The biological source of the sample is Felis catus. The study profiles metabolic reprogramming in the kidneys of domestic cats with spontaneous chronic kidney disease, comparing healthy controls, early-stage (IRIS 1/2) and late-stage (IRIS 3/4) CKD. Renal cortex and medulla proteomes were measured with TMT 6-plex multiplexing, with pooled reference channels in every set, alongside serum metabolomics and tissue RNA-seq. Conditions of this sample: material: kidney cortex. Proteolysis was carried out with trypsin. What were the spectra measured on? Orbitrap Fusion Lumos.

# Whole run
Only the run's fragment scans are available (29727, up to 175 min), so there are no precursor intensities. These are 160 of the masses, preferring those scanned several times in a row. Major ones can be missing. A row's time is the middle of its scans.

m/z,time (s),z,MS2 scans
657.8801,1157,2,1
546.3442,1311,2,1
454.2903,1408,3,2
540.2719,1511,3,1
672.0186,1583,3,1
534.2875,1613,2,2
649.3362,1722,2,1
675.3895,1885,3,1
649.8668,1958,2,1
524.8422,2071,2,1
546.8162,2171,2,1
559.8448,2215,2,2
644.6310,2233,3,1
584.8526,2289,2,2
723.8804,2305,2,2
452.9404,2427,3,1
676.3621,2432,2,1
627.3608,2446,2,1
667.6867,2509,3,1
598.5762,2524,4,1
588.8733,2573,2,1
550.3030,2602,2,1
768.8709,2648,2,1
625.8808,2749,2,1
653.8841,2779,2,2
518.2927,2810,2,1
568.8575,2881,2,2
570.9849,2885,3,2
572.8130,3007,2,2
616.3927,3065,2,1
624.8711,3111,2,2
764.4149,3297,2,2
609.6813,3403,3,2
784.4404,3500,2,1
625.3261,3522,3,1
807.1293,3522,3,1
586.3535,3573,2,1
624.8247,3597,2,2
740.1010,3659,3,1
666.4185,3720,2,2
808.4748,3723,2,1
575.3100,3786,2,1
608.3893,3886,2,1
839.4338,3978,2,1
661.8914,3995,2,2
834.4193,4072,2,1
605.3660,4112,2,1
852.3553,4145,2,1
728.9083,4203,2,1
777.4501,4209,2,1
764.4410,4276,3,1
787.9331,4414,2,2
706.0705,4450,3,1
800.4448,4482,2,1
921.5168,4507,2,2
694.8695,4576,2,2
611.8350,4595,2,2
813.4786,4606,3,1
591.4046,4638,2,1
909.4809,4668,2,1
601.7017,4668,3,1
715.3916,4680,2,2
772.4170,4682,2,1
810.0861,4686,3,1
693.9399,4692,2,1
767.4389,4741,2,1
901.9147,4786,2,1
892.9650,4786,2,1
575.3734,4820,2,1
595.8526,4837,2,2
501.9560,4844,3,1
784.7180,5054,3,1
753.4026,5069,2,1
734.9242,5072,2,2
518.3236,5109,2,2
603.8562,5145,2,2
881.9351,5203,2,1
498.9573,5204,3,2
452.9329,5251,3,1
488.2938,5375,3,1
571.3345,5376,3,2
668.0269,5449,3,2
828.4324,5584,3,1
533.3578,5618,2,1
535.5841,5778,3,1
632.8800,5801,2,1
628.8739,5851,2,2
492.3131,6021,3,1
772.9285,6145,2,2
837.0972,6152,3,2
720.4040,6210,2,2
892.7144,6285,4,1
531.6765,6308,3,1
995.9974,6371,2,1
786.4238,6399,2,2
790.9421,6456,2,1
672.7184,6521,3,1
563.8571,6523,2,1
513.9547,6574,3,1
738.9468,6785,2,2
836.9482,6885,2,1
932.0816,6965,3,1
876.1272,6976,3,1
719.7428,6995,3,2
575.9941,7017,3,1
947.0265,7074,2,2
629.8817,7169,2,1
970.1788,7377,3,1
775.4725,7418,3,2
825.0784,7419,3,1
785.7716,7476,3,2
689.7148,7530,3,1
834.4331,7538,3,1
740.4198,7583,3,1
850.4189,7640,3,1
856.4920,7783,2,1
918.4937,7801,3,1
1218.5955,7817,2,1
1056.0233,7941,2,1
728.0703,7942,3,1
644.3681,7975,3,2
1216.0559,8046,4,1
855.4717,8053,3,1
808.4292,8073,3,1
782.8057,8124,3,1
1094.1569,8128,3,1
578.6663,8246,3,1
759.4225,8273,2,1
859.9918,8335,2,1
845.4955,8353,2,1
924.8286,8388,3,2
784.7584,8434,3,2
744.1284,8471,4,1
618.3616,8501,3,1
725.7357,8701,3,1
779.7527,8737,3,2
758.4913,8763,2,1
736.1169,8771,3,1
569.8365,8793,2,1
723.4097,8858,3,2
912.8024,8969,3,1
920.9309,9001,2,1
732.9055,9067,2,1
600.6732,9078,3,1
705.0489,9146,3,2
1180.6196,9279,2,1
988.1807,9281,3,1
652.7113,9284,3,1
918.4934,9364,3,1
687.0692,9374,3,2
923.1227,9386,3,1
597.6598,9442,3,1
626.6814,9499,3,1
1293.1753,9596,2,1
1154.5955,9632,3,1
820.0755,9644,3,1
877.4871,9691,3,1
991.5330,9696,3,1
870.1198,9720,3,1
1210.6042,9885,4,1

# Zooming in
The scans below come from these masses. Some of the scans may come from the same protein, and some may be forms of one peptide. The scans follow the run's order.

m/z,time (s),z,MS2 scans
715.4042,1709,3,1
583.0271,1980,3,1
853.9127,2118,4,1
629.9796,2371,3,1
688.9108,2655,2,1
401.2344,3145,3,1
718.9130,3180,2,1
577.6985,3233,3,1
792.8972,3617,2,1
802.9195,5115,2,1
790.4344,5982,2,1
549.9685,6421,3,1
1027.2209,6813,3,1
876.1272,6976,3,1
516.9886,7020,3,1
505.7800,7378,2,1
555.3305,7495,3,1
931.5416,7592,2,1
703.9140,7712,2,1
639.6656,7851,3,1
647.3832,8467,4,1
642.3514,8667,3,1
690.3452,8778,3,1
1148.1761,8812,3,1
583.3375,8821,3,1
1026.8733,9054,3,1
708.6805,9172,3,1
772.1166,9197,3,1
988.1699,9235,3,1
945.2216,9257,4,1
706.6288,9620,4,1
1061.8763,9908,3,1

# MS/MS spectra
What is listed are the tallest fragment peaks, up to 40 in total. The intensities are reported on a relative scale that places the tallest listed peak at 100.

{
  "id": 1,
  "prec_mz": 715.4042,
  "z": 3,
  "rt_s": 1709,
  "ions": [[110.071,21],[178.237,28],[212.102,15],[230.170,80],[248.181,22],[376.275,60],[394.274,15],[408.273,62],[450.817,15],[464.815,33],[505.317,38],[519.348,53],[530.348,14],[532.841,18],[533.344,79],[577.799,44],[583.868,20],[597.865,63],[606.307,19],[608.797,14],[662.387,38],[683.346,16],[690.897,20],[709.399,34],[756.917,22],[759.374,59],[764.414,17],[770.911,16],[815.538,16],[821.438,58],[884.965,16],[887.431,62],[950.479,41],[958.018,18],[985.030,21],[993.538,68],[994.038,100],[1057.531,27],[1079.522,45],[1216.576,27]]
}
Potential peptides:
1. [+229.1629]-VK[+229.1629]EIHEEGC[+57.0215]VEK[+229.1629], probability 99%
Interpreted peaks: 110.071 [immonium H], 230.170 [tag ion], 376.275 [y(1)], 408.273 [b(3)++], 464.815 [b(4)++], 505.317 [y(2)], 533.344 [b(5)++], 597.865 [b(6)++], 608.797 [y(8)++], 662.387 [b(7)++], 690.897 [b(8)++], 709.399 [parent-H2O+++], 764.414 [y(4)], 770.911 [b(9)++], 815.538 [b(3)], 821.438 [y(5)], 884.965 [b(11)++], 950.479 [y(6)], 1079.522 [y(7)], 1216.576 [y(8)]

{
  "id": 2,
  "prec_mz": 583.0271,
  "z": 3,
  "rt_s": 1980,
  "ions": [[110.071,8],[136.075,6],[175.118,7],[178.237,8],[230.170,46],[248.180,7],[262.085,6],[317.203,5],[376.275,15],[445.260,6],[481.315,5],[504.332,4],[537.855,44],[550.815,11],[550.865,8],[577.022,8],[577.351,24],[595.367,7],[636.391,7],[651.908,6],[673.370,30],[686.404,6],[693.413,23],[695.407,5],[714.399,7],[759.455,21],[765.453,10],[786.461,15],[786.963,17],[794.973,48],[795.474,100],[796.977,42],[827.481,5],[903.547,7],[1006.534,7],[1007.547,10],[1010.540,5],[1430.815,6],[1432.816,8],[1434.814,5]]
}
Potential peptides:
1. [+229.1629]-SQLDINNK[+229.1629]K[+229.1629], probability 99%
Interpreted peaks: 230.170 [tag ion], 317.203 [b(1)], 376.275 [y(1)], 445.260 [b(2)], 481.315 [y(4)++], 537.855 [y(5)++], 577.022 [parent-H2O+++], 577.351 [parent-NH3+++], 595.367 [y(6)++], 651.908 [y(7)++], 673.370 [b(4)], 686.404 [b(8)++], 786.461 [b(5)]

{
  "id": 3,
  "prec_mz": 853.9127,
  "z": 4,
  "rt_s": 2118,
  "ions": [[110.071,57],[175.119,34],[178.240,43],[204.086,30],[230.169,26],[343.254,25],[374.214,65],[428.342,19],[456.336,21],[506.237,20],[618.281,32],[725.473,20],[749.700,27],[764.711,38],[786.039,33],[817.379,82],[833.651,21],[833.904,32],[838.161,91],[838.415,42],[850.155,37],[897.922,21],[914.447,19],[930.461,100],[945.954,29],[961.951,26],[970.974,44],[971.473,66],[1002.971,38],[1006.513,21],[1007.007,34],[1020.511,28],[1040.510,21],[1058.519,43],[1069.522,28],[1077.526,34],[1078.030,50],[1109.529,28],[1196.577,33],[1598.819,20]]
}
Potential peptides:
1. [+229.1629]-LLVSM[+15.9949]C[+57.0215]QGNRDENQNVNHQLAQEDAQR, probability 90%
Interpreted peaks: 110.071 [immonium H], 175.119 [y(1)], 230.169 [tag ion], 343.254 [b(1)], 374.214 [y(3)], 428.342 [a(2)], 456.336 [b(2)], 618.281 [y(5)], 725.473 [b(5)-CH4SO], 817.379 [y(7)], 930.461 [y(8)], 945.954 [b(14)++], 1002.971 [b(15)++], 1040.510 [y(9)-H2O], 1058.519 [y(9)], 1109.529 [b(17)++]

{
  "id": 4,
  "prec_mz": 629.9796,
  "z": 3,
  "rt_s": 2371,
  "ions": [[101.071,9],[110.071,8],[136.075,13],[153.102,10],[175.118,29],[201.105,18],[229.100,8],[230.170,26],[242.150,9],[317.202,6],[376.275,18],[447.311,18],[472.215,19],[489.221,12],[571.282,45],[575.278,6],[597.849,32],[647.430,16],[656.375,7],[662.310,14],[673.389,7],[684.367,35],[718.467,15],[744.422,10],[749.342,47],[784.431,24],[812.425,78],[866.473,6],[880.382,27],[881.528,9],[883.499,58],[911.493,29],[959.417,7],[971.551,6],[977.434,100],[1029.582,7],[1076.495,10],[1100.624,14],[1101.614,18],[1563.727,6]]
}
Potential peptides:
1. RGEEVLQVPMSSTSPDR, probability 99%
Interpreted peaks: 101.071 [immonium Q], 175.118 [y(1)], 201.105 [int PM-CO], 229.100 [int PM], 242.150 [int LQ], 472.215 [b(4)], 489.221 [y(9)++], 571.282 [b(5)], 575.278 [y(5)], 656.375 [a(6)], 662.310 [y(6)], 684.367 [b(6)], 749.342 [y(7)], 784.431 [a(7)], 812.425 [b(7)], 880.382 [y(8)], 883.499 [a(8)], 911.493 [b(8)], 959.417 [y(9)-H2O], 977.434 [y(9)], 1076.495 [y(10)]

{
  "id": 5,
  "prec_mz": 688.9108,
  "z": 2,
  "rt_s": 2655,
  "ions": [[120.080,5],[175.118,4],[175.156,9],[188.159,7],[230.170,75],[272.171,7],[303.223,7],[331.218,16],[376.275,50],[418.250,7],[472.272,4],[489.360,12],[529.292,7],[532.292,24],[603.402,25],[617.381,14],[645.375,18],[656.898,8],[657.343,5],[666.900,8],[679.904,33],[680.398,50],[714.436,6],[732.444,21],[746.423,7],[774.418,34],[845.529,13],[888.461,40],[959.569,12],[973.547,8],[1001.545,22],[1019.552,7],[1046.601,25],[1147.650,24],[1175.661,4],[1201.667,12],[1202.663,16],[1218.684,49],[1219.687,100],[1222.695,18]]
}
Potential peptides:
1. [+229.1629]-TSNLENIK[+229.1629], probability 99%
Interpreted peaks: 230.170 [tag ion], 303.223 [a(1)], 331.218 [b(1)], 376.275 [y(1)], 418.250 [b(2)], 489.360 [y(2)], 532.292 [b(3)], 603.402 [y(3)], 617.381 [a(4)], 645.375 [b(4)], 679.904 [parent-H2O++], 680.398 [parent-NH3++], 714.436 [y(4)-H2O], 732.444 [y(4)], 746.423 [a(5)], 774.418 [b(5)], 845.529 [y(5)], 888.461 [b(6)], 959.569 [y(6)], 973.547 [a(7)], 1001.545 [b(7)], 1046.601 [y(7)]

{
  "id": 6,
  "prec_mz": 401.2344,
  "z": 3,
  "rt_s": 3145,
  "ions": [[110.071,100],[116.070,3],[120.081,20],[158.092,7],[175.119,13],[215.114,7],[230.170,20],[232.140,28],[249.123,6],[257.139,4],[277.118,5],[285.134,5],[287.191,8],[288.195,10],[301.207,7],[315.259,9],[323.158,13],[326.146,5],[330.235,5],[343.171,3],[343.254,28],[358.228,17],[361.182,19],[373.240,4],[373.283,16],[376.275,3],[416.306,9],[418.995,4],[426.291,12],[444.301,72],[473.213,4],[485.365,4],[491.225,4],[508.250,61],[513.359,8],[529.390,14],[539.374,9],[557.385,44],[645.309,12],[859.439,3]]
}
Potential peptides:
1. [+229.1629]-LTLHFEGR, probability 99%
Interpreted peaks: 110.071 [immonium H], 120.081 [immonium F], 158.092 [y(1)-NH3], 175.119 [y(1)], 215.114 [y(2)-NH3], 230.170 [tag ion], 232.140 [y(2)], 249.123 [int FE-CO], 257.139 [int HF-CO], 277.118 [int FE], 285.134 [int HF], 315.259 [a(1)], 323.158 [y(5)++], 343.171 [y(3)-H2O], 343.254 [b(1)], 361.182 [y(3)], 416.306 [a(2)], 426.291 [b(2)-H2O], 444.301 [b(2)], 491.225 [y(4)-NH3], 508.250 [y(4)], 529.390 [a(3)], 539.374 [b(3)-H2O], 557.385 [b(3)], 645.309 [y(5)], 859.439 [y(7)]

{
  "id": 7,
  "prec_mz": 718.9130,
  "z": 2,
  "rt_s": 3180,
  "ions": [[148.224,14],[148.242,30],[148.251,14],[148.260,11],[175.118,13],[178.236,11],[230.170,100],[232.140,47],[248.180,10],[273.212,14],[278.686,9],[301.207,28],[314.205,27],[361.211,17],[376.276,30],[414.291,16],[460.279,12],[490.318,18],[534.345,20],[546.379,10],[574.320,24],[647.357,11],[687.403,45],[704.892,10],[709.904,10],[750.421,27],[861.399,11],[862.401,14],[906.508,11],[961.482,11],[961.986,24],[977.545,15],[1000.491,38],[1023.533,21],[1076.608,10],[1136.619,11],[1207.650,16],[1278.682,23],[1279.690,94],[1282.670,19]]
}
Potential peptides:
1. [+229.1629]-AIC[+57.0215]ISEGTK[+229.1629], probability 99%
Interpreted peaks: 230.170 [tag ion], 273.212 [a(1)], 301.207 [b(1)], 376.276 [y(1)], 414.291 [b(2)], 534.345 [y(3)], 574.320 [b(3)], 687.403 [b(4)], 709.904 [parent-H2O++], 750.421 [y(5)], 1023.533 [y(7)], 1136.619 [y(8)]

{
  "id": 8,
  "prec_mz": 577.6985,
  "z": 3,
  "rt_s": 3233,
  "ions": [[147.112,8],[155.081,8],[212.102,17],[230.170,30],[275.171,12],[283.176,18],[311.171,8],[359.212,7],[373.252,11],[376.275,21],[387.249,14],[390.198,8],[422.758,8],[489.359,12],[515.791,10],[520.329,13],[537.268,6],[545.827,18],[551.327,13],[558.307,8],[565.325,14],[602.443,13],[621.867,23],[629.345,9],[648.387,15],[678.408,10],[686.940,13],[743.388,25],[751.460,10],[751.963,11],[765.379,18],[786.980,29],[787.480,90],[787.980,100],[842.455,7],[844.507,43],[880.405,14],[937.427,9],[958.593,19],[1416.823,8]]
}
Potential peptides:
1. [+229.1629]-EGK[+229.1629]PC[+57.0215]VLIK[+229.1629], probability 99%
Interpreted peaks: 230.170 [tag ion], 359.212 [b(1)], 376.275 [y(1)], 387.249 [b(3)++], 422.758 [y(5)-NH3++], 489.359 [y(2)], 515.791 [b(5)++], 565.325 [b(6)++], 602.443 [y(3)], 621.867 [b(7)++], 678.408 [b(8)++], 686.940 [y(8)++], 844.507 [y(5)-NH3], 958.593 [y(6)]

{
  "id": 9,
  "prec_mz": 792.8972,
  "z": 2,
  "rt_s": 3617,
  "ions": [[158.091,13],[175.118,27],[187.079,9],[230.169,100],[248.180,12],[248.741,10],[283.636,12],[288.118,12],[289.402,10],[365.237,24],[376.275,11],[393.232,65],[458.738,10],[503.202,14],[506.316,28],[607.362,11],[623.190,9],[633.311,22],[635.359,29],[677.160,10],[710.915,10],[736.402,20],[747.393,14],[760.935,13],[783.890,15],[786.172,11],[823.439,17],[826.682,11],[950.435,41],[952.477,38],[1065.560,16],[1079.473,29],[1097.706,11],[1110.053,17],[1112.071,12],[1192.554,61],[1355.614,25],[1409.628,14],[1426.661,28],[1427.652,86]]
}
Potential peptides:
1. [+229.1629]-YIETSELC[+57.0215]GGAR, probability 99%
Interpreted peaks: 158.091 [y(1)-NH3], 175.118 [y(1)], 230.169 [tag ion], 365.237 [a(1)], 393.232 [b(1)], 503.202 [y(5)-NH3], 506.316 [b(2)], 607.362 [a(3)], 633.311 [y(6)], 635.359 [b(3)], 736.402 [b(4)], 783.890 [parent-H2O++], 823.439 [b(5)], 950.435 [y(9)], 952.477 [b(6)], 1065.560 [b(7)], 1079.473 [y(10)], 1192.554 [y(11)]

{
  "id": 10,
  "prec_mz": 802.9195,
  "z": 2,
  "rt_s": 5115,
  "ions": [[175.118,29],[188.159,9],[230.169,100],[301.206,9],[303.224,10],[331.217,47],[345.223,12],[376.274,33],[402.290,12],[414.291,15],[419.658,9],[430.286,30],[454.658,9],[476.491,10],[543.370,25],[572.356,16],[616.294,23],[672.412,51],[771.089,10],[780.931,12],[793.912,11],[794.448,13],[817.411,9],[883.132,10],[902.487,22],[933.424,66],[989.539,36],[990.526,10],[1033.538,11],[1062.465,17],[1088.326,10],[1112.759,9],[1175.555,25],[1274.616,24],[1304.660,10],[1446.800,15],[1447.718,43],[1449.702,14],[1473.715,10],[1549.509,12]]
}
Potential peptides:
1. [+229.1629]-TVIEPMAC[+57.0215]EGLR, probability 99%
Interpreted peaks: 175.118 [y(1)], 230.169 [tag ion], 303.224 [a(1)], 331.217 [b(1)], 345.223 [y(3)], 402.290 [a(2)], 430.286 [b(2)], 543.370 [b(3)], 672.412 [b(4)], 793.912 [parent-H2O++], 933.424 [y(8)], 1062.465 [y(9)], 1175.555 [y(10)], 1274.616 [y(11)]

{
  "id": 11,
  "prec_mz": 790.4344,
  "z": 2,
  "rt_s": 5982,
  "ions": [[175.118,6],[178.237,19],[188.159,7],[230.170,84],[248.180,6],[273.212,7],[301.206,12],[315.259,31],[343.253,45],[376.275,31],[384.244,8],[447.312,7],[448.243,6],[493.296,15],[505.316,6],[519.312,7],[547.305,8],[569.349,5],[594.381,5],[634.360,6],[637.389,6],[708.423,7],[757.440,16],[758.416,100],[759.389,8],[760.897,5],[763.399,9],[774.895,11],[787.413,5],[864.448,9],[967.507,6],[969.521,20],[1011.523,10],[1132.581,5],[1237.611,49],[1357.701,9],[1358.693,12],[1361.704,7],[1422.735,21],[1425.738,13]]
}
Potential peptides:
1. [+229.1629]-LPEFTEEEK[+229.1629], probability 99%
Interpreted peaks: 230.170 [tag ion], 315.259 [a(1)], 343.253 [b(1)], 376.275 [y(1)], 505.316 [y(2)], 569.349 [b(3)], 634.360 [y(3)], 763.399 [y(4)], 864.448 [y(5)], 1011.523 [y(6)], 1237.611 [y(8)]

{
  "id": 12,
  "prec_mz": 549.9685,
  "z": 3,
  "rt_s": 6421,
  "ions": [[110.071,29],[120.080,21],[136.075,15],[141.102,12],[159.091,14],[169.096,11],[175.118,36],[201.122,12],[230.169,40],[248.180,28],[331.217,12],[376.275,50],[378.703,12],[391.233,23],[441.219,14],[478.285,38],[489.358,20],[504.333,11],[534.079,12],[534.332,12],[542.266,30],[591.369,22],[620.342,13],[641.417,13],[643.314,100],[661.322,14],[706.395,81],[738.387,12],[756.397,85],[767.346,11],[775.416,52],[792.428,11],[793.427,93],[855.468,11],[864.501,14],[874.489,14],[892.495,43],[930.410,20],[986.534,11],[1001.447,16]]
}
Potential peptides:
1. [+229.1629]-TFLDSVLTTHER, probability 99%
Interpreted peaks: 110.071 [immonium H], 120.080 [immonium F], 175.118 [y(1)], 230.169 [tag ion], 331.217 [b(1)], 378.703 [y(6)++], 441.219 [y(3)], 478.285 [b(2)], 542.266 [y(4)], 591.369 [b(3)], 643.314 [y(5)], 706.395 [b(4)], 738.387 [y(6)-H2O], 756.397 [y(6)], 775.416 [b(5)-H2O], 793.427 [b(5)], 855.468 [y(7)], 864.501 [a(6)], 874.489 [b(6)-H2O], 892.495 [b(6)]

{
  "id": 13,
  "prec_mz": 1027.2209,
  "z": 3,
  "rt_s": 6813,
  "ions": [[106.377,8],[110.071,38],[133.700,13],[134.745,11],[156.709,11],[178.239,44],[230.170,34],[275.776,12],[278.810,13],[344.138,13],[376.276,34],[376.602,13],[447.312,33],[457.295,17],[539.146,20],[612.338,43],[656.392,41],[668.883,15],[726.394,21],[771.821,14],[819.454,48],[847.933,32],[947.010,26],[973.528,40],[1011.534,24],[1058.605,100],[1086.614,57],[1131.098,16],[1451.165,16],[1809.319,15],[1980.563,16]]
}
Potential peptides:
1. [+229.1629]-VQAQYPGIHIN[+0.9840]NEVVEPSGEQIAK[+229.1629], probability 95%
Interpreted peaks: 110.071 [immonium H], 230.170 [tag ion], 376.276 [y(1)], 447.312 [y(2)], 457.295 [b(2)], 612.338 [b(9)++], 656.392 [b(4)], 668.883 [b(10)++], 726.394 [b(11)++], 819.454 [b(5)], 847.933 [b(13)++], 947.010 [b(15)++], 973.528 [b(7)], 1011.534 [b(16)++], 1058.605 [y(8)], 1086.614 [b(8)], 1131.098 [y(19)++]

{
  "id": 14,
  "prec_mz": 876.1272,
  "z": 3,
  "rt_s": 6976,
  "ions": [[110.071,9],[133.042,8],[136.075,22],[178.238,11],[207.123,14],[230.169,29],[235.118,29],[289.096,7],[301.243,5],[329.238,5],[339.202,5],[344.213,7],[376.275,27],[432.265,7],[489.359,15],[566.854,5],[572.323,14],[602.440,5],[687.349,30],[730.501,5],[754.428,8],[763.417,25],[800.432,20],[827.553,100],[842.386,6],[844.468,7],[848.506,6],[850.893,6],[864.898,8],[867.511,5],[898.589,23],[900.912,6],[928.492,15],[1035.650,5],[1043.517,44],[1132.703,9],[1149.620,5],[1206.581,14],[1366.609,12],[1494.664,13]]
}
Potential peptides:
1. [+229.1629]-NLDDLQDYC[+57.0215]QPHAPGALLK[+229.1629], probability 99%
Interpreted peaks: 110.071 [immonium H], 133.042 [immonium C(cam)], 136.075 [immonium Y], 207.123 [int PH-CO], 230.169 [tag ion], 235.118 [int PH], 289.096 [int C[+57.0215]Q], 339.202 [int PGAL], 344.213 [b(1)], 376.275 [y(1)], 489.359 [y(2)], 566.854 [y(9)++], 572.323 [b(3)], 602.440 [y(3)], 687.349 [b(4)], 730.501 [y(5)], 800.432 [b(5)], 827.553 [y(6)], 864.898 [b(12)++], 898.589 [y(7)], 928.492 [b(6)], 1035.650 [y(8)], 1043.517 [b(7)], 1132.703 [y(9)], 1206.581 [b(8)], 1366.609 [b(9)], 1494.664 [b(10)]

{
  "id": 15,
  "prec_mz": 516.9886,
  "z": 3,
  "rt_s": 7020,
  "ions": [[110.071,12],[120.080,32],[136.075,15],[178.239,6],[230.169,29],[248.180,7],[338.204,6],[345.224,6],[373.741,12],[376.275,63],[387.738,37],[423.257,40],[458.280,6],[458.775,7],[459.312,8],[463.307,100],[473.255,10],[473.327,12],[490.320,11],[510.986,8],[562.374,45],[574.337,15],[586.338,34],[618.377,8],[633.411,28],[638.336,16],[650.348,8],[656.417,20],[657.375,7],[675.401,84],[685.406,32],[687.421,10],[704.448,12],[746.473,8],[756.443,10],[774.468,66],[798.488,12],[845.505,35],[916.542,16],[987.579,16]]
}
Potential peptides:
1. [+229.1629]-FLAGGVAAAVSK[+229.1629], probability 99%
Interpreted peaks: 120.080 [immonium F], 230.169 [tag ion], 376.275 [y(1)], 463.307 [y(2)], 490.320 [b(2)], 510.986 [parent-H2O+++], 562.374 [y(3)], 618.377 [b(4)], 633.411 [y(4)], 675.401 [b(5)], 687.421 [y(5)-NH3], 704.448 [y(5)], 746.473 [a(6)], 774.468 [b(6)], 845.505 [b(7)], 916.542 [b(8)], 987.579 [b(9)]

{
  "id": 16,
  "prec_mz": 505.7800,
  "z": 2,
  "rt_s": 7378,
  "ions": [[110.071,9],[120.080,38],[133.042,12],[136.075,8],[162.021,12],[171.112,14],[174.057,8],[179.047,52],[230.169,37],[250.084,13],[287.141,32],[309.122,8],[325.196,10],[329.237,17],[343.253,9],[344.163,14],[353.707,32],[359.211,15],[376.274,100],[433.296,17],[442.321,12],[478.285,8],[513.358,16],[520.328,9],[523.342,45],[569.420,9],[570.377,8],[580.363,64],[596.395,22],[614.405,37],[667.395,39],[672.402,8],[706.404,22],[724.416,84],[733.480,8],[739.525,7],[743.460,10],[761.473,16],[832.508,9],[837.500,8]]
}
Potential peptides:
1. [+42.0106]-MLGSGFK[+229.1629], probability 99%
Interpreted peaks: 120.080 [immonium F], 171.112 [int LG], 174.057 [b(1)], 230.169 [tag ion], 287.141 [b(2)], 325.196 [y(4)-H2O++], 344.163 [b(3)], 353.707 [y(5)-H2O++], 376.274 [y(1)], 523.342 [y(2)], 580.363 [y(3)], 667.395 [y(4)], 706.404 [y(5)-H2O], 724.416 [y(5)], 837.500 [y(6)]

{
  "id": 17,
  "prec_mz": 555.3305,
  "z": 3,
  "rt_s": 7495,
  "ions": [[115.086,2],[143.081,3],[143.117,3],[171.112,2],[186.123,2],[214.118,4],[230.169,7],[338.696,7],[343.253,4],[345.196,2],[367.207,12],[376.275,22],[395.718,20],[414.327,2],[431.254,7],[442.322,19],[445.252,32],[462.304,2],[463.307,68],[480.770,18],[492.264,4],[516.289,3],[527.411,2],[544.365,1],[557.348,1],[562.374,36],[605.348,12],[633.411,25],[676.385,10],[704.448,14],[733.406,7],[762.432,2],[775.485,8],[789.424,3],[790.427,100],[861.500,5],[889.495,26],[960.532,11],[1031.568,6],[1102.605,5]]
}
Against scan 15, this peptide measures about 115.03 Da heavier. Recurring here: scan 15's y(1), y(2), y(3), y(4) and y(5). Moved by the same mass: that scan's b(2) to 605.348 (b(3) here), b(4) to 733.406 (b(5) here), b(5) to 790.427 (b(6) here), b(6) to 889.495 (b(7) here), b(7) to 960.532 (b(8) here).
Potential peptides:
1. [+229.1629]-DFLAGGVAAAVSK[+229.1629], probability 99%
Interpreted peaks: 115.086 [int AA-CO], 143.081 [int AA], 143.117 [int VA-CO], 171.112 [int VA], 214.118 [int GGV], 230.169 [tag ion], 345.196 [b(1)], 376.275 [y(1)], 463.307 [y(2)], 492.264 [b(2)], 544.365 [y(3)-H2O], 562.374 [y(3)], 605.348 [b(3)], 633.411 [y(4)], 676.385 [b(4)], 704.448 [y(5)], 733.406 [b(5)], 762.432 [a(6)], 775.485 [y(6)], 790.427 [b(6)], 861.500 [a(7)], 889.495 [b(7)], 960.532 [b(8)], 1031.568 [b(9)], 1102.605 [b(10)]

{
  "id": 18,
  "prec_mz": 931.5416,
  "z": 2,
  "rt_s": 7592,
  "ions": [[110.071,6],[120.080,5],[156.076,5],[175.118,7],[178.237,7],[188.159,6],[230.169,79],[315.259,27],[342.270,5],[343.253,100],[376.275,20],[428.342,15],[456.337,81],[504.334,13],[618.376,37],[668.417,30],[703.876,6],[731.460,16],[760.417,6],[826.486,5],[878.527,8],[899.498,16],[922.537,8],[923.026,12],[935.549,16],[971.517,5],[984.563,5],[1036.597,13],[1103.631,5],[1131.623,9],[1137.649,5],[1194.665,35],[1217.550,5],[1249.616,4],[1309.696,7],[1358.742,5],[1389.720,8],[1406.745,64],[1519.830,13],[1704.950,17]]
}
Potential peptides:
1. [+229.1629]-LLPDGTTGFINQK[+229.1629], probability 99%
Interpreted peaks: 120.080 [immonium F], 230.169 [tag ion], 315.259 [a(1)], 343.253 [b(1)], 376.275 [y(1)], 428.342 [a(2)], 456.337 [b(2)], 504.334 [y(2)], 618.376 [y(3)], 668.417 [b(4)], 703.876 [y(11)++], 731.460 [y(4)], 760.417 [y(12)++], 826.486 [b(6)], 878.527 [y(5)], 922.537 [parent-H2O++], 923.026 [parent-NH3++], 935.549 [y(6)], 984.563 [b(8)], 1036.597 [y(7)], 1103.631 [a(9)], 1131.623 [b(9)], 1137.649 [y(8)], 1194.665 [y(9)], 1309.696 [y(10)], 1358.742 [b(11)], 1389.720 [y(11)-NH3], 1406.745 [y(11)], 1519.830 [y(12)]

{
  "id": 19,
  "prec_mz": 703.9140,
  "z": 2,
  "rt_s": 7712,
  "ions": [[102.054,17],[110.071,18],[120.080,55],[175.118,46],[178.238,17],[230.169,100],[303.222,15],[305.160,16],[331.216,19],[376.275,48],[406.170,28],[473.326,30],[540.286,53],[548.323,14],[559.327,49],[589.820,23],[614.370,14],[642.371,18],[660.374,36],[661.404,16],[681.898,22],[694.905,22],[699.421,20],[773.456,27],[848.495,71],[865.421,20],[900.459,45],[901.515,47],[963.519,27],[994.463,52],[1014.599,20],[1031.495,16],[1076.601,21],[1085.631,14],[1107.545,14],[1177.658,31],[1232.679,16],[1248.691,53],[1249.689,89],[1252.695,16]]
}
Potential peptides:
1. [+229.1629]-TLDTIQLAFR, probability 99%
Interpreted peaks: 120.080 [immonium F], 175.118 [y(1)], 230.169 [tag ion], 303.222 [a(1)], 305.160 [y(2)-NH3], 331.216 [b(1)], 559.327 [b(3)], 660.374 [b(4)], 694.905 [parent-H2O++], 773.456 [b(5)], 848.495 [y(7)], 901.515 [b(6)], 963.519 [y(8)], 1014.599 [b(7)], 1076.601 [y(9)], 1085.631 [b(8)]

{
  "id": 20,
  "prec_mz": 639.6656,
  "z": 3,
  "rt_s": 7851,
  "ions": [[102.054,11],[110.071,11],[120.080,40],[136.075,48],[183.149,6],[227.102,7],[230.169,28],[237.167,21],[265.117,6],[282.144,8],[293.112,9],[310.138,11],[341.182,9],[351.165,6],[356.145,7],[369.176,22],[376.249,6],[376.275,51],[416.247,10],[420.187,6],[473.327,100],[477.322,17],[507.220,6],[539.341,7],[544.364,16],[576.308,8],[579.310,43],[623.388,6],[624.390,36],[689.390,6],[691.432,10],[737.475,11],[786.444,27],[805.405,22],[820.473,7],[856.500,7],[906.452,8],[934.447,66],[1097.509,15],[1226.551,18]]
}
Potential peptides:
1. [+229.1629]-WYPEEYEFAPK[+229.1629], probability 99%
Interpreted peaks: 102.054 [immonium E], 120.080 [immonium F], 136.075 [immonium Y], 227.102 [int PE], 230.169 [tag ion], 237.167 [y(2)++], 265.117 [int EY-CO], 293.112 [int EY], 356.145 [int PEE], 376.275 [y(1)], 416.247 [b(1)], 473.327 [y(2)], 544.364 [y(3)], 579.310 [b(2)], 691.432 [y(4)], 805.405 [b(4)], 820.473 [y(5)], 906.452 [a(5)], 934.447 [b(5)], 1097.509 [b(6)], 1226.551 [b(7)]

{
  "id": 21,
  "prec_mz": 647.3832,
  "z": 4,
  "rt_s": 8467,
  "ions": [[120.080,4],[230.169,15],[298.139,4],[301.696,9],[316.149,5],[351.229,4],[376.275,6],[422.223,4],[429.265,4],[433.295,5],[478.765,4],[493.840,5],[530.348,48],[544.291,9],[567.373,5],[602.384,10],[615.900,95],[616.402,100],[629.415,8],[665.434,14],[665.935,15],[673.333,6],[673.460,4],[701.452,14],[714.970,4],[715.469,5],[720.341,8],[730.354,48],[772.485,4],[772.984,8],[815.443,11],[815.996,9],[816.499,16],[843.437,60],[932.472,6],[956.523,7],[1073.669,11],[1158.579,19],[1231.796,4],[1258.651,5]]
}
Potential peptides:
1. [+229.1629]-AQDEGLLSDVVPFK[+229.1629]VPGK[+229.1629], probability 99%
Interpreted peaks: 120.080 [immonium F], 230.169 [tag ion], 298.139 [int LSD-H2O], 316.149 [int LSD], 376.275 [y(1)], 429.265 [b(2)], 433.295 [y(2)], 493.840 [y(5)++], 530.348 [y(3)], 544.291 [b(3)], 567.373 [y(6)++], 602.384 [int PFK[+229.1629]], 615.900 [y(7)++], 616.402 [y(7)++ iso1], 629.415 [y(4)], 665.434 [y(8)++], 665.935 [y(8)++ iso1], 673.333 [b(4)], 701.452 [int VPFK[+229.1629]], 714.970 [y(9)++], 715.469 [y(9)++ iso1], 730.354 [b(5)], 772.485 [y(10)++], 815.443 [a(6)], 815.996 [y(11)++], 816.499 [y(11)++ iso1], 843.437 [b(6)], 956.523 [b(7)], 1158.579 [b(9)]

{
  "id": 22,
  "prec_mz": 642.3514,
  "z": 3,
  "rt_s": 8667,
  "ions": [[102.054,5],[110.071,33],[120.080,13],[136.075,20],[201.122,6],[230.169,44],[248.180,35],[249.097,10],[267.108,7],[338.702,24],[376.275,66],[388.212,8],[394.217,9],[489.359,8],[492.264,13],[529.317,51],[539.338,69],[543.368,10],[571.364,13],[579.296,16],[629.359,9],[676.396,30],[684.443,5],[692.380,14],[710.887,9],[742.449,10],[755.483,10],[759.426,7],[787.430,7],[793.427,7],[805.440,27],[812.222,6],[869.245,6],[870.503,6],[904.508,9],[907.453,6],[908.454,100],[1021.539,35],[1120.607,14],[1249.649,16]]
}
Potential peptides:
1. [+229.1629]-FDSLTDLVEHYK[+229.1629], probability 99%
Interpreted peaks: 102.054 [immonium E], 110.071 [immonium H], 120.080 [immonium F], 136.075 [immonium Y], 201.122 [int SL], 230.169 [tag ion], 249.097 [int EH-H2O], 267.108 [int EH], 338.702 [y(3)++], 376.275 [y(1)], 394.217 [y(4)-H2O++], 492.264 [b(2)], 539.338 [y(2)], 579.296 [b(3)], 676.396 [y(3)], 692.380 [b(4)], 787.430 [y(4)-H2O], 793.427 [b(5)], 805.440 [y(4)], 904.508 [y(5)], 908.454 [b(6)], 1021.539 [b(7)], 1120.607 [b(8)], 1249.649 [b(9)]

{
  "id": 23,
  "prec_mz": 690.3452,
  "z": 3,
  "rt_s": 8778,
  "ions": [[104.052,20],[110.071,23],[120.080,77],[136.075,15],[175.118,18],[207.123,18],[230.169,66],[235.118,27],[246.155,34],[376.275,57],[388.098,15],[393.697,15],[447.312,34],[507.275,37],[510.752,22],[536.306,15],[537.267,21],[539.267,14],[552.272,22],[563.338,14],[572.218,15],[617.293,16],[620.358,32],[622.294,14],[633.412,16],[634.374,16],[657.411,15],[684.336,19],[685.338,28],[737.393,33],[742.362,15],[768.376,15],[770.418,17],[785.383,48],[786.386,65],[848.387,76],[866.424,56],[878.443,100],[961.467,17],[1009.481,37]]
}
Potential peptides:
1. [+229.1629]-VSFAEDMVLPENFDAR, probability 99%
Interpreted peaks: 104.052 [immonium M], 120.080 [immonium F], 175.118 [y(1)], 230.169 [tag ion], 246.155 [y(2)], 563.338 [b(3)], 622.294 [y(5)], 634.374 [b(4)], 684.336 [parent-H2O+++], 848.387 [y(7)], 878.443 [b(6)], 961.467 [y(8)], 1009.481 [b(7)]

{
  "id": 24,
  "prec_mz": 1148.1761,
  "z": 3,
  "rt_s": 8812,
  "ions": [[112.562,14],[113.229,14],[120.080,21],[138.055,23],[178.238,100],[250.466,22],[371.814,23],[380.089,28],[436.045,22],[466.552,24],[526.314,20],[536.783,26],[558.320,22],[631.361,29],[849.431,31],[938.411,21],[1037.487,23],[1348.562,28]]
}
Potential peptides:
1. [+229.1629]-VSQSMSMGSDFDVFAYITNNTSEEHTC[+57.0215]R, probability 60%
Interpreted peaks: 120.080 [immonium F], 526.314 [b(3)-H2O], 631.361 [b(4)], 849.431 [b(6)], 1037.487 [b(8)], 1348.562 [y(11)]

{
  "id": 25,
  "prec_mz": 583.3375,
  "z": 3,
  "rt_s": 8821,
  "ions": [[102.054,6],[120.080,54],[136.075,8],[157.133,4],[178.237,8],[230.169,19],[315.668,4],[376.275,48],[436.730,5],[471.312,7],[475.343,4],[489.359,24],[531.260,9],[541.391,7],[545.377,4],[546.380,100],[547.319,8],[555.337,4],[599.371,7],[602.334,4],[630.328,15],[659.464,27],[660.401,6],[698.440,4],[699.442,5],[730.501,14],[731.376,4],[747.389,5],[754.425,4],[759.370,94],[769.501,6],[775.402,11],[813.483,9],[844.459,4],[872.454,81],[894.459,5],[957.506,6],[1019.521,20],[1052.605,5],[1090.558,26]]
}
Potential peptides:
1. [+229.1629]-ITESDLSLLTASIR, probability 60%
2. [+229.1629]-PGTARTSRGC[+57.0215]VK[+229.1629], probability 20%
Different peptides fit this precursor.
Interpreted peaks for the first candidate: 102.054 [immonium E], 230.169 [tag ion], 547.319 [y(5)], 555.337 [b(3)-H2O], 660.401 [y(6)], 775.402 [b(5)], 957.506 [b(7)-H2O]
Likely interfering peptide: [+229.1629]-DEGVELFAIGIK[+229.1629], 3+, precursor 583.68. Ions: 376.275 [y(1)], 489.359 [y(2)], 531.260 [b(3)], 546.380 [y(3)], 630.328 [b(4)], 659.464 [y(4)], 730.501 [y(5)], 759.370 [b(5)], 872.454 [b(6)], 1019.521 [b(7)], 1090.558 [b(8)]

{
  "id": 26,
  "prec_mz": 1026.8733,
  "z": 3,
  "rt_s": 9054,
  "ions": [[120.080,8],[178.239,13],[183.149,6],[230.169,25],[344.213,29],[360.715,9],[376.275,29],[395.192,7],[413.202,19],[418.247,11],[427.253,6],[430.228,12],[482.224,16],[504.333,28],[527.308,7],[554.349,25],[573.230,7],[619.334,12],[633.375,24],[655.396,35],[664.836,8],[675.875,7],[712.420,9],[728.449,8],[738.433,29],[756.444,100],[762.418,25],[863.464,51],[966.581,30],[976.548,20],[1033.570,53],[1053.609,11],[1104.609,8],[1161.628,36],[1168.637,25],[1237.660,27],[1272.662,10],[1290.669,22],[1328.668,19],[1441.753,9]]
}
Potential peptides:
1. [+229.1629]-NPLTTPLSDC[+57.0215]IFTVEGAGLTEEQK[+229.1629], probability 99%
Interpreted peaks: 120.080 [immonium F], 230.169 [tag ion], 344.213 [b(1)], 376.275 [y(1)], 413.202 [int PLSD], 504.333 [y(2)], 554.349 [b(3)], 573.230 [int PLSDC[+57.0215]], 633.375 [y(3)], 655.396 [b(4)], 728.449 [a(5)], 738.433 [b(5)-H2O], 756.444 [b(5)], 762.418 [y(4)], 863.464 [y(5)], 966.581 [b(7)], 976.548 [y(6)], 1033.570 [y(7)], 1053.609 [b(8)], 1104.609 [y(8)], 1161.628 [y(9)], 1168.637 [b(9)], 1272.662 [y(10)-H2O], 1290.669 [y(10)], 1328.668 [b(10)], 1441.753 [b(11)]

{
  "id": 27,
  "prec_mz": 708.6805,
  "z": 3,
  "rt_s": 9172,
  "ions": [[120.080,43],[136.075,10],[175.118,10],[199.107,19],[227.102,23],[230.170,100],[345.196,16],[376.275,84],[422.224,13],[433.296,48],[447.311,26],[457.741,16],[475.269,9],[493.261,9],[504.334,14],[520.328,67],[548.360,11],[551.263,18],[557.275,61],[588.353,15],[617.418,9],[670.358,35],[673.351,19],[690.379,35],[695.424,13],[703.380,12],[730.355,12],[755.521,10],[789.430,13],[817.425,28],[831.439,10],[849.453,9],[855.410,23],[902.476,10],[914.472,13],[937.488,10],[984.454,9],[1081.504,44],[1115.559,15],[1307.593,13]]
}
Potential peptides:
1. [+229.1629]-DPDIFPEPESFWPYR, probability 99%
Interpreted peaks: 120.080 [immonium F], 136.075 [immonium Y], 175.118 [y(1)], 230.170 [tag ion], 345.196 [b(1)], 557.275 [b(3)], 670.358 [b(4)], 789.430 [a(5)], 817.425 [b(5)], 855.410 [y(6)], 914.472 [b(6)], 984.454 [y(7)], 1081.504 [y(8)], 1307.593 [y(10)]

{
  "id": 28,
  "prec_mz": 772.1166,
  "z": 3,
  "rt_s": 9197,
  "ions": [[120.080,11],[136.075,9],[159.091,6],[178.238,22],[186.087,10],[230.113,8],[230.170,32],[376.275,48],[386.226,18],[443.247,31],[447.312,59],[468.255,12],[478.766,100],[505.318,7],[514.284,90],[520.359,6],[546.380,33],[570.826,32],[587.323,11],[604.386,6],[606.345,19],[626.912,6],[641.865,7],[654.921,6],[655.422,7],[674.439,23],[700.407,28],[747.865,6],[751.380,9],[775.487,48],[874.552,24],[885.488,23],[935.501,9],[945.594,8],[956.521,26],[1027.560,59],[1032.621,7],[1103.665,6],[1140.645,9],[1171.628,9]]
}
Potential peptides:
1. [+229.1629]-LEDIANAALAASAVTQVAK[+229.1629], probability 99%
Interpreted peaks: 186.087 [int AN], 230.113 [int TQ], 230.170 [tag ion], 376.275 [y(1)], 447.312 [y(2)], 546.380 [y(3)], 587.323 [b(3)], 674.439 [y(4)], 700.407 [b(4)], 775.487 [y(5)], 874.552 [y(6)], 885.488 [b(6)], 945.594 [y(7)], 956.521 [b(7)], 1027.560 [b(8)], 1032.621 [y(8)], 1103.665 [y(9)], 1140.645 [b(9)]

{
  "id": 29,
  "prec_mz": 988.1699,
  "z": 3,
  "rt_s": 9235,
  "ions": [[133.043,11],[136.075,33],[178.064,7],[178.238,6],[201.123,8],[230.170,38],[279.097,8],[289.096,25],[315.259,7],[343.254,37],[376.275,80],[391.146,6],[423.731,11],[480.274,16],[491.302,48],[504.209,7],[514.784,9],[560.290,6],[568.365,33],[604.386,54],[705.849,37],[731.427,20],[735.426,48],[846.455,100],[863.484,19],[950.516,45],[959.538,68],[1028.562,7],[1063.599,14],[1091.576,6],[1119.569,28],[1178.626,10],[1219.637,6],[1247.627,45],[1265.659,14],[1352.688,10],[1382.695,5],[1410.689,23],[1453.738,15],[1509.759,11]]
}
Potential peptides:
1. [+229.1629]-LPQYDLC[+57.0215]QYVTSSDLSQMLDK[+229.1629], probability 99%
Interpreted peaks: 133.043 [immonium C(cam)], 136.075 [immonium Y], 201.123 [int VT], 230.170 [tag ion], 279.097 [int YD], 289.096 [int C[+57.0215]Q], 315.259 [a(1)], 343.254 [b(1)], 376.275 [y(1)], 391.146 [int TSSD], 423.731 [y(5)-NH3++], 491.302 [y(2)], 504.209 [int PQYD], 568.365 [b(3)], 604.386 [y(3)], 731.427 [b(4)], 735.426 [y(4)], 846.455 [b(5)], 863.484 [y(5)], 950.516 [y(6)], 959.538 [b(6)], 1063.599 [y(7)], 1091.576 [a(7)], 1119.569 [b(7)], 1178.626 [y(8)], 1219.637 [a(8)], 1247.627 [b(8)], 1265.659 [y(9)], 1352.688 [y(10)], 1382.695 [a(9)], 1410.689 [b(9)], 1453.738 [y(11)], 1509.759 [b(10)]

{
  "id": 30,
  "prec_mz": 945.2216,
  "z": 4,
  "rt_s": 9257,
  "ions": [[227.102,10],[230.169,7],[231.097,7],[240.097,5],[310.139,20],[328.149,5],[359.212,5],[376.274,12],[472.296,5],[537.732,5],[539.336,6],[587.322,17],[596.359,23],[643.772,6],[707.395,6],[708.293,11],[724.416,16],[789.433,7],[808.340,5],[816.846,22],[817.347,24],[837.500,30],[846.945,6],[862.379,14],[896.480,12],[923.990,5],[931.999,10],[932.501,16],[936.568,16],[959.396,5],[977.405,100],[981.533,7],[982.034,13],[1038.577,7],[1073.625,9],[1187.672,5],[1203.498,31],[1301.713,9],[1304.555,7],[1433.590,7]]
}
Potential peptides:
1. [+229.1629]-ELDC[+57.0215]DDPETEQAALVAVDYINNHVLQGYK[+229.1629], probability 99%
Interpreted peaks: 227.102 [int PE], 230.169 [tag ion], 231.097 [int ET], 310.139 [int PET-H2O], 328.149 [int PET], 359.212 [b(1)], 376.274 [y(1)], 472.296 [b(2)], 539.336 [y(2)], 587.322 [b(3)], 596.359 [y(3)], 707.395 [y(4)-NH3], 724.416 [y(4)], 789.433 [y(11)++], 837.500 [y(5)], 846.945 [y(12)++], 862.379 [b(5)], 896.480 [y(13)++], 931.999 [y(14)++], 932.501 [y(14)++ iso1], 936.568 [y(6)], 959.396 [b(6)-H2O], 977.405 [b(6)], 981.533 [y(15)++], 982.034 [y(15)++ iso1], 1073.625 [y(7)], 1187.672 [y(8)], 1203.498 [b(8)], 1301.713 [y(9)], 1304.555 [b(9)], 1433.590 [b(10)]

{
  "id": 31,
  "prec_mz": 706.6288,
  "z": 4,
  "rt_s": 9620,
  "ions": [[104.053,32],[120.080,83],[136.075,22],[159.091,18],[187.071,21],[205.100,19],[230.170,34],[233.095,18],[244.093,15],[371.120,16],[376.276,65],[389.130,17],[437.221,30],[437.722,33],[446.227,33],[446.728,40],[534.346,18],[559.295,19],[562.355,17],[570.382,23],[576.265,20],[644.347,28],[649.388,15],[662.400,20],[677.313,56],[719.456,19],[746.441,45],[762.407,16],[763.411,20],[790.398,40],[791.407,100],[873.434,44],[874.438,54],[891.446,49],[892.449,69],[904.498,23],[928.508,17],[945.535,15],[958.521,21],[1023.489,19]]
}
Potential peptides:
1. [+229.1629]-EEVGFLQDVELQVFPDPSWK[+229.1629] via the M+3 peak, probability 90%
Interpreted peaks: 120.080 [immonium F], 159.091 [immonium W], 230.170 [tag ion], 376.276 [y(1)], 559.295 [y(17)++++], 562.355 [y(2)], 644.347 [b(4)], 649.388 [y(3)], 746.441 [y(4)], 791.407 [b(5)], 904.498 [b(6)], 958.521 [y(6)]

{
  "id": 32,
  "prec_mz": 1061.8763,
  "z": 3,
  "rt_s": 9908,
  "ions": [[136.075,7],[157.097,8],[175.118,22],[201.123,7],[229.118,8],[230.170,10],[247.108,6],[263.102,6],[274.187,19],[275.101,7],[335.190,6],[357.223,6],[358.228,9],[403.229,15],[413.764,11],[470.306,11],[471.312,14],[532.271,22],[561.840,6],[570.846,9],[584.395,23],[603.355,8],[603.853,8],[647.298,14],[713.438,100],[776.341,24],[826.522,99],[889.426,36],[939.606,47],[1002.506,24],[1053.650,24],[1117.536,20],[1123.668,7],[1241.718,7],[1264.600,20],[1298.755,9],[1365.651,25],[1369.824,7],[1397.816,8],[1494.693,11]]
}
Potential peptides:
1. [+229.1629]-QILEILNSTGVEYETFDILEDEEVR, probability 99%
Interpreted peaks: 136.075 [immonium Y], 157.097 [int GV], 175.118 [y(1)], 201.123 [int VE-CO], 229.118 [int VE], 230.170 [tag ion], 263.102 [int FD], 274.187 [y(2)], 358.228 [b(1)], 403.229 [y(3)], 471.312 [b(2)], 532.271 [y(4)], 584.395 [b(3)], 647.298 [y(5)], 713.438 [b(4)], 776.341 [y(6)], 826.522 [b(5)], 889.426 [y(7)], 939.606 [b(6)], 1002.506 [y(8)], 1053.650 [b(7)], 1117.536 [y(9)], 1241.718 [b(9)], 1264.600 [y(10)], 1298.755 [b(10)], 1365.651 [y(11)], 1369.824 [a(11)], 1397.816 [b(11)], 1494.693 [y(12)]

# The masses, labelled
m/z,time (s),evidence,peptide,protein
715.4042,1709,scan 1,[+229.1629]-VK[+229.1629]EIHEEGC[+57.0215]VEK[+229.1629],CD63
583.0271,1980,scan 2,[+229.1629]-SQLDINNK[+229.1629]K[+229.1629],Dynamin-1-like protein (A0ABI7Y544)
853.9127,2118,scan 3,[+229.1629]-LLVSM[+15.9949]C[+57.0215]QGNRDENQNVNHQLAQEDAQR,PPP3CB
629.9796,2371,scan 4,RGEEVLQVPMSSTSPDR,A1BG
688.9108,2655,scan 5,[+229.1629]-TSNLENIK[+229.1629],HNMT
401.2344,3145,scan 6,[+229.1629]-LTLHFEGR,TGM2
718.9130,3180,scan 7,[+229.1629]-AIC[+57.0215]ISEGTK[+229.1629],DARS2
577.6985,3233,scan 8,[+229.1629]-EGK[+229.1629]PC[+57.0215]VLIK[+229.1629],ATP1B1
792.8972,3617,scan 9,[+229.1629]-YIETSELC[+57.0215]GGAR,Dynamin-1-like protein (A0ABI7Y544)
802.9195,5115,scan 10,[+229.1629]-TVIEPMAC[+57.0215]EGLR,a variant or close relative of ATP2B3
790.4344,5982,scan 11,[+229.1629]-LPEFTEEEK[+229.1629],GBA3
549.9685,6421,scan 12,[+229.1629]-TFLDSVLTTHER,Mitochondrial ribosomal protein L48 (A0ABI8A5X3)
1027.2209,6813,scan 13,[+229.1629]-VQAQYPGIHIN[+0.9840]NEVVEPSGEQIAK[+229.1629],HNMT
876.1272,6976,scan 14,[+229.1629]-NLDDLQDYC[+57.0215]QPHAPGALLK[+229.1629],FCSK
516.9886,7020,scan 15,[+229.1629]-FLAGGVAAAVSK[+229.1629],SLC25A4
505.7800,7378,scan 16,[+42.0106]-MLGSGFK[+229.1629],IST1
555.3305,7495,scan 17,[+229.1629]-DFLAGGVAAAVSK[+229.1629],SLC25A4
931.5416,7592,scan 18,[+229.1629]-LLPDGTTGFINQK[+229.1629],GBA3
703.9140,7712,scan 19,[+229.1629]-TLDTIQLAFR,LPCAT1
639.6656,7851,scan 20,[+229.1629]-WYPEEYEFAPK[+229.1629],REXO2
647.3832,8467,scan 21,[+229.1629]-AQDEGLLSDVVPFK[+229.1629]VPGK[+229.1629],HADHB
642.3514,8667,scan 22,[+229.1629]-FDSLTDLVEHYK[+229.1629],PTPN11
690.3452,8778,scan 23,[+229.1629]-VSFAEDMVLPENFDAR,CTSB
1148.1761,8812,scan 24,[+229.1629]-VSQSMSMGSDFDVFAYITNNTSEEHTC[+57.0215]R (uncertain),"TGM2, if the peptide is right"
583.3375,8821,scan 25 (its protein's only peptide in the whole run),[+229.1629]-ITESDLSLLTASIR (uncertain),"FLNC, if the peptide is right (rests on one peptide)"
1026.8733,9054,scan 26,[+229.1629]-NPLTTPLSDC[+57.0215]IFTVEGAGLTEEQK[+229.1629],TGM2
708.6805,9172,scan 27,[+229.1629]-DPDIFPEPESFWPYR,CYP27A1
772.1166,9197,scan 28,[+229.1629]-LEDIANAALAASAVTQVAK[+229.1629],SCFD1
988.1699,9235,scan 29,[+229.1629]-LPQYDLC[+57.0215]QYVTSSDLSQMLDK[+229.1629],HNMT
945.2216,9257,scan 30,[+229.1629]-ELDC[+57.0215]DDPETEQAALVAVDYINNHVLQGYK[+229.1629],AHSG
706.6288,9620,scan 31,[+229.1629]-EEVGFLQDVELQVFPDPSWK[+229.1629] via the M+3 peak,GBA3
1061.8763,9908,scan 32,[+229.1629]-QILEILNSTGVEYETFDILEDEEVR,GLRX3

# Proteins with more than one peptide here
- Scans 2 and 9: 2 peptides of Dynamin-1-like protein (A0ABI7Y544). These scans cover residues 300-308 and 406-417 of its 788 residues.
- Scans 5, 13 and 29: 3 peptides of Histamine N-methyltransferase (HNMT, A0ABI7YUR2). These scans cover residues 74-97, 105-112 and 190-210 of its 292 residues.
- Scans 6 and 26: 2 peptides of Protein-glutamine gamma-glutamyltransferase 2 (TGM2, A0ABI7XZM1). These scans cover residues 144-151 and 714-737 of its 790 residues. Scan 24 may belong here too.
- Scans 11, 18 and 31: 3 peptides of Glucosylceramidase beta 3 (gene/pseudogene) (GBA3, A0ABI7ZGT9). These scans cover residues 83-95, 286-294 and 322-341 of its 469 residues.
- Scans 15 and 17: 2 peptides of ADP/ATP translocase (SLC25A4, A0ABI7X1I6). These scans cover residues 11-23 of its 298 residues.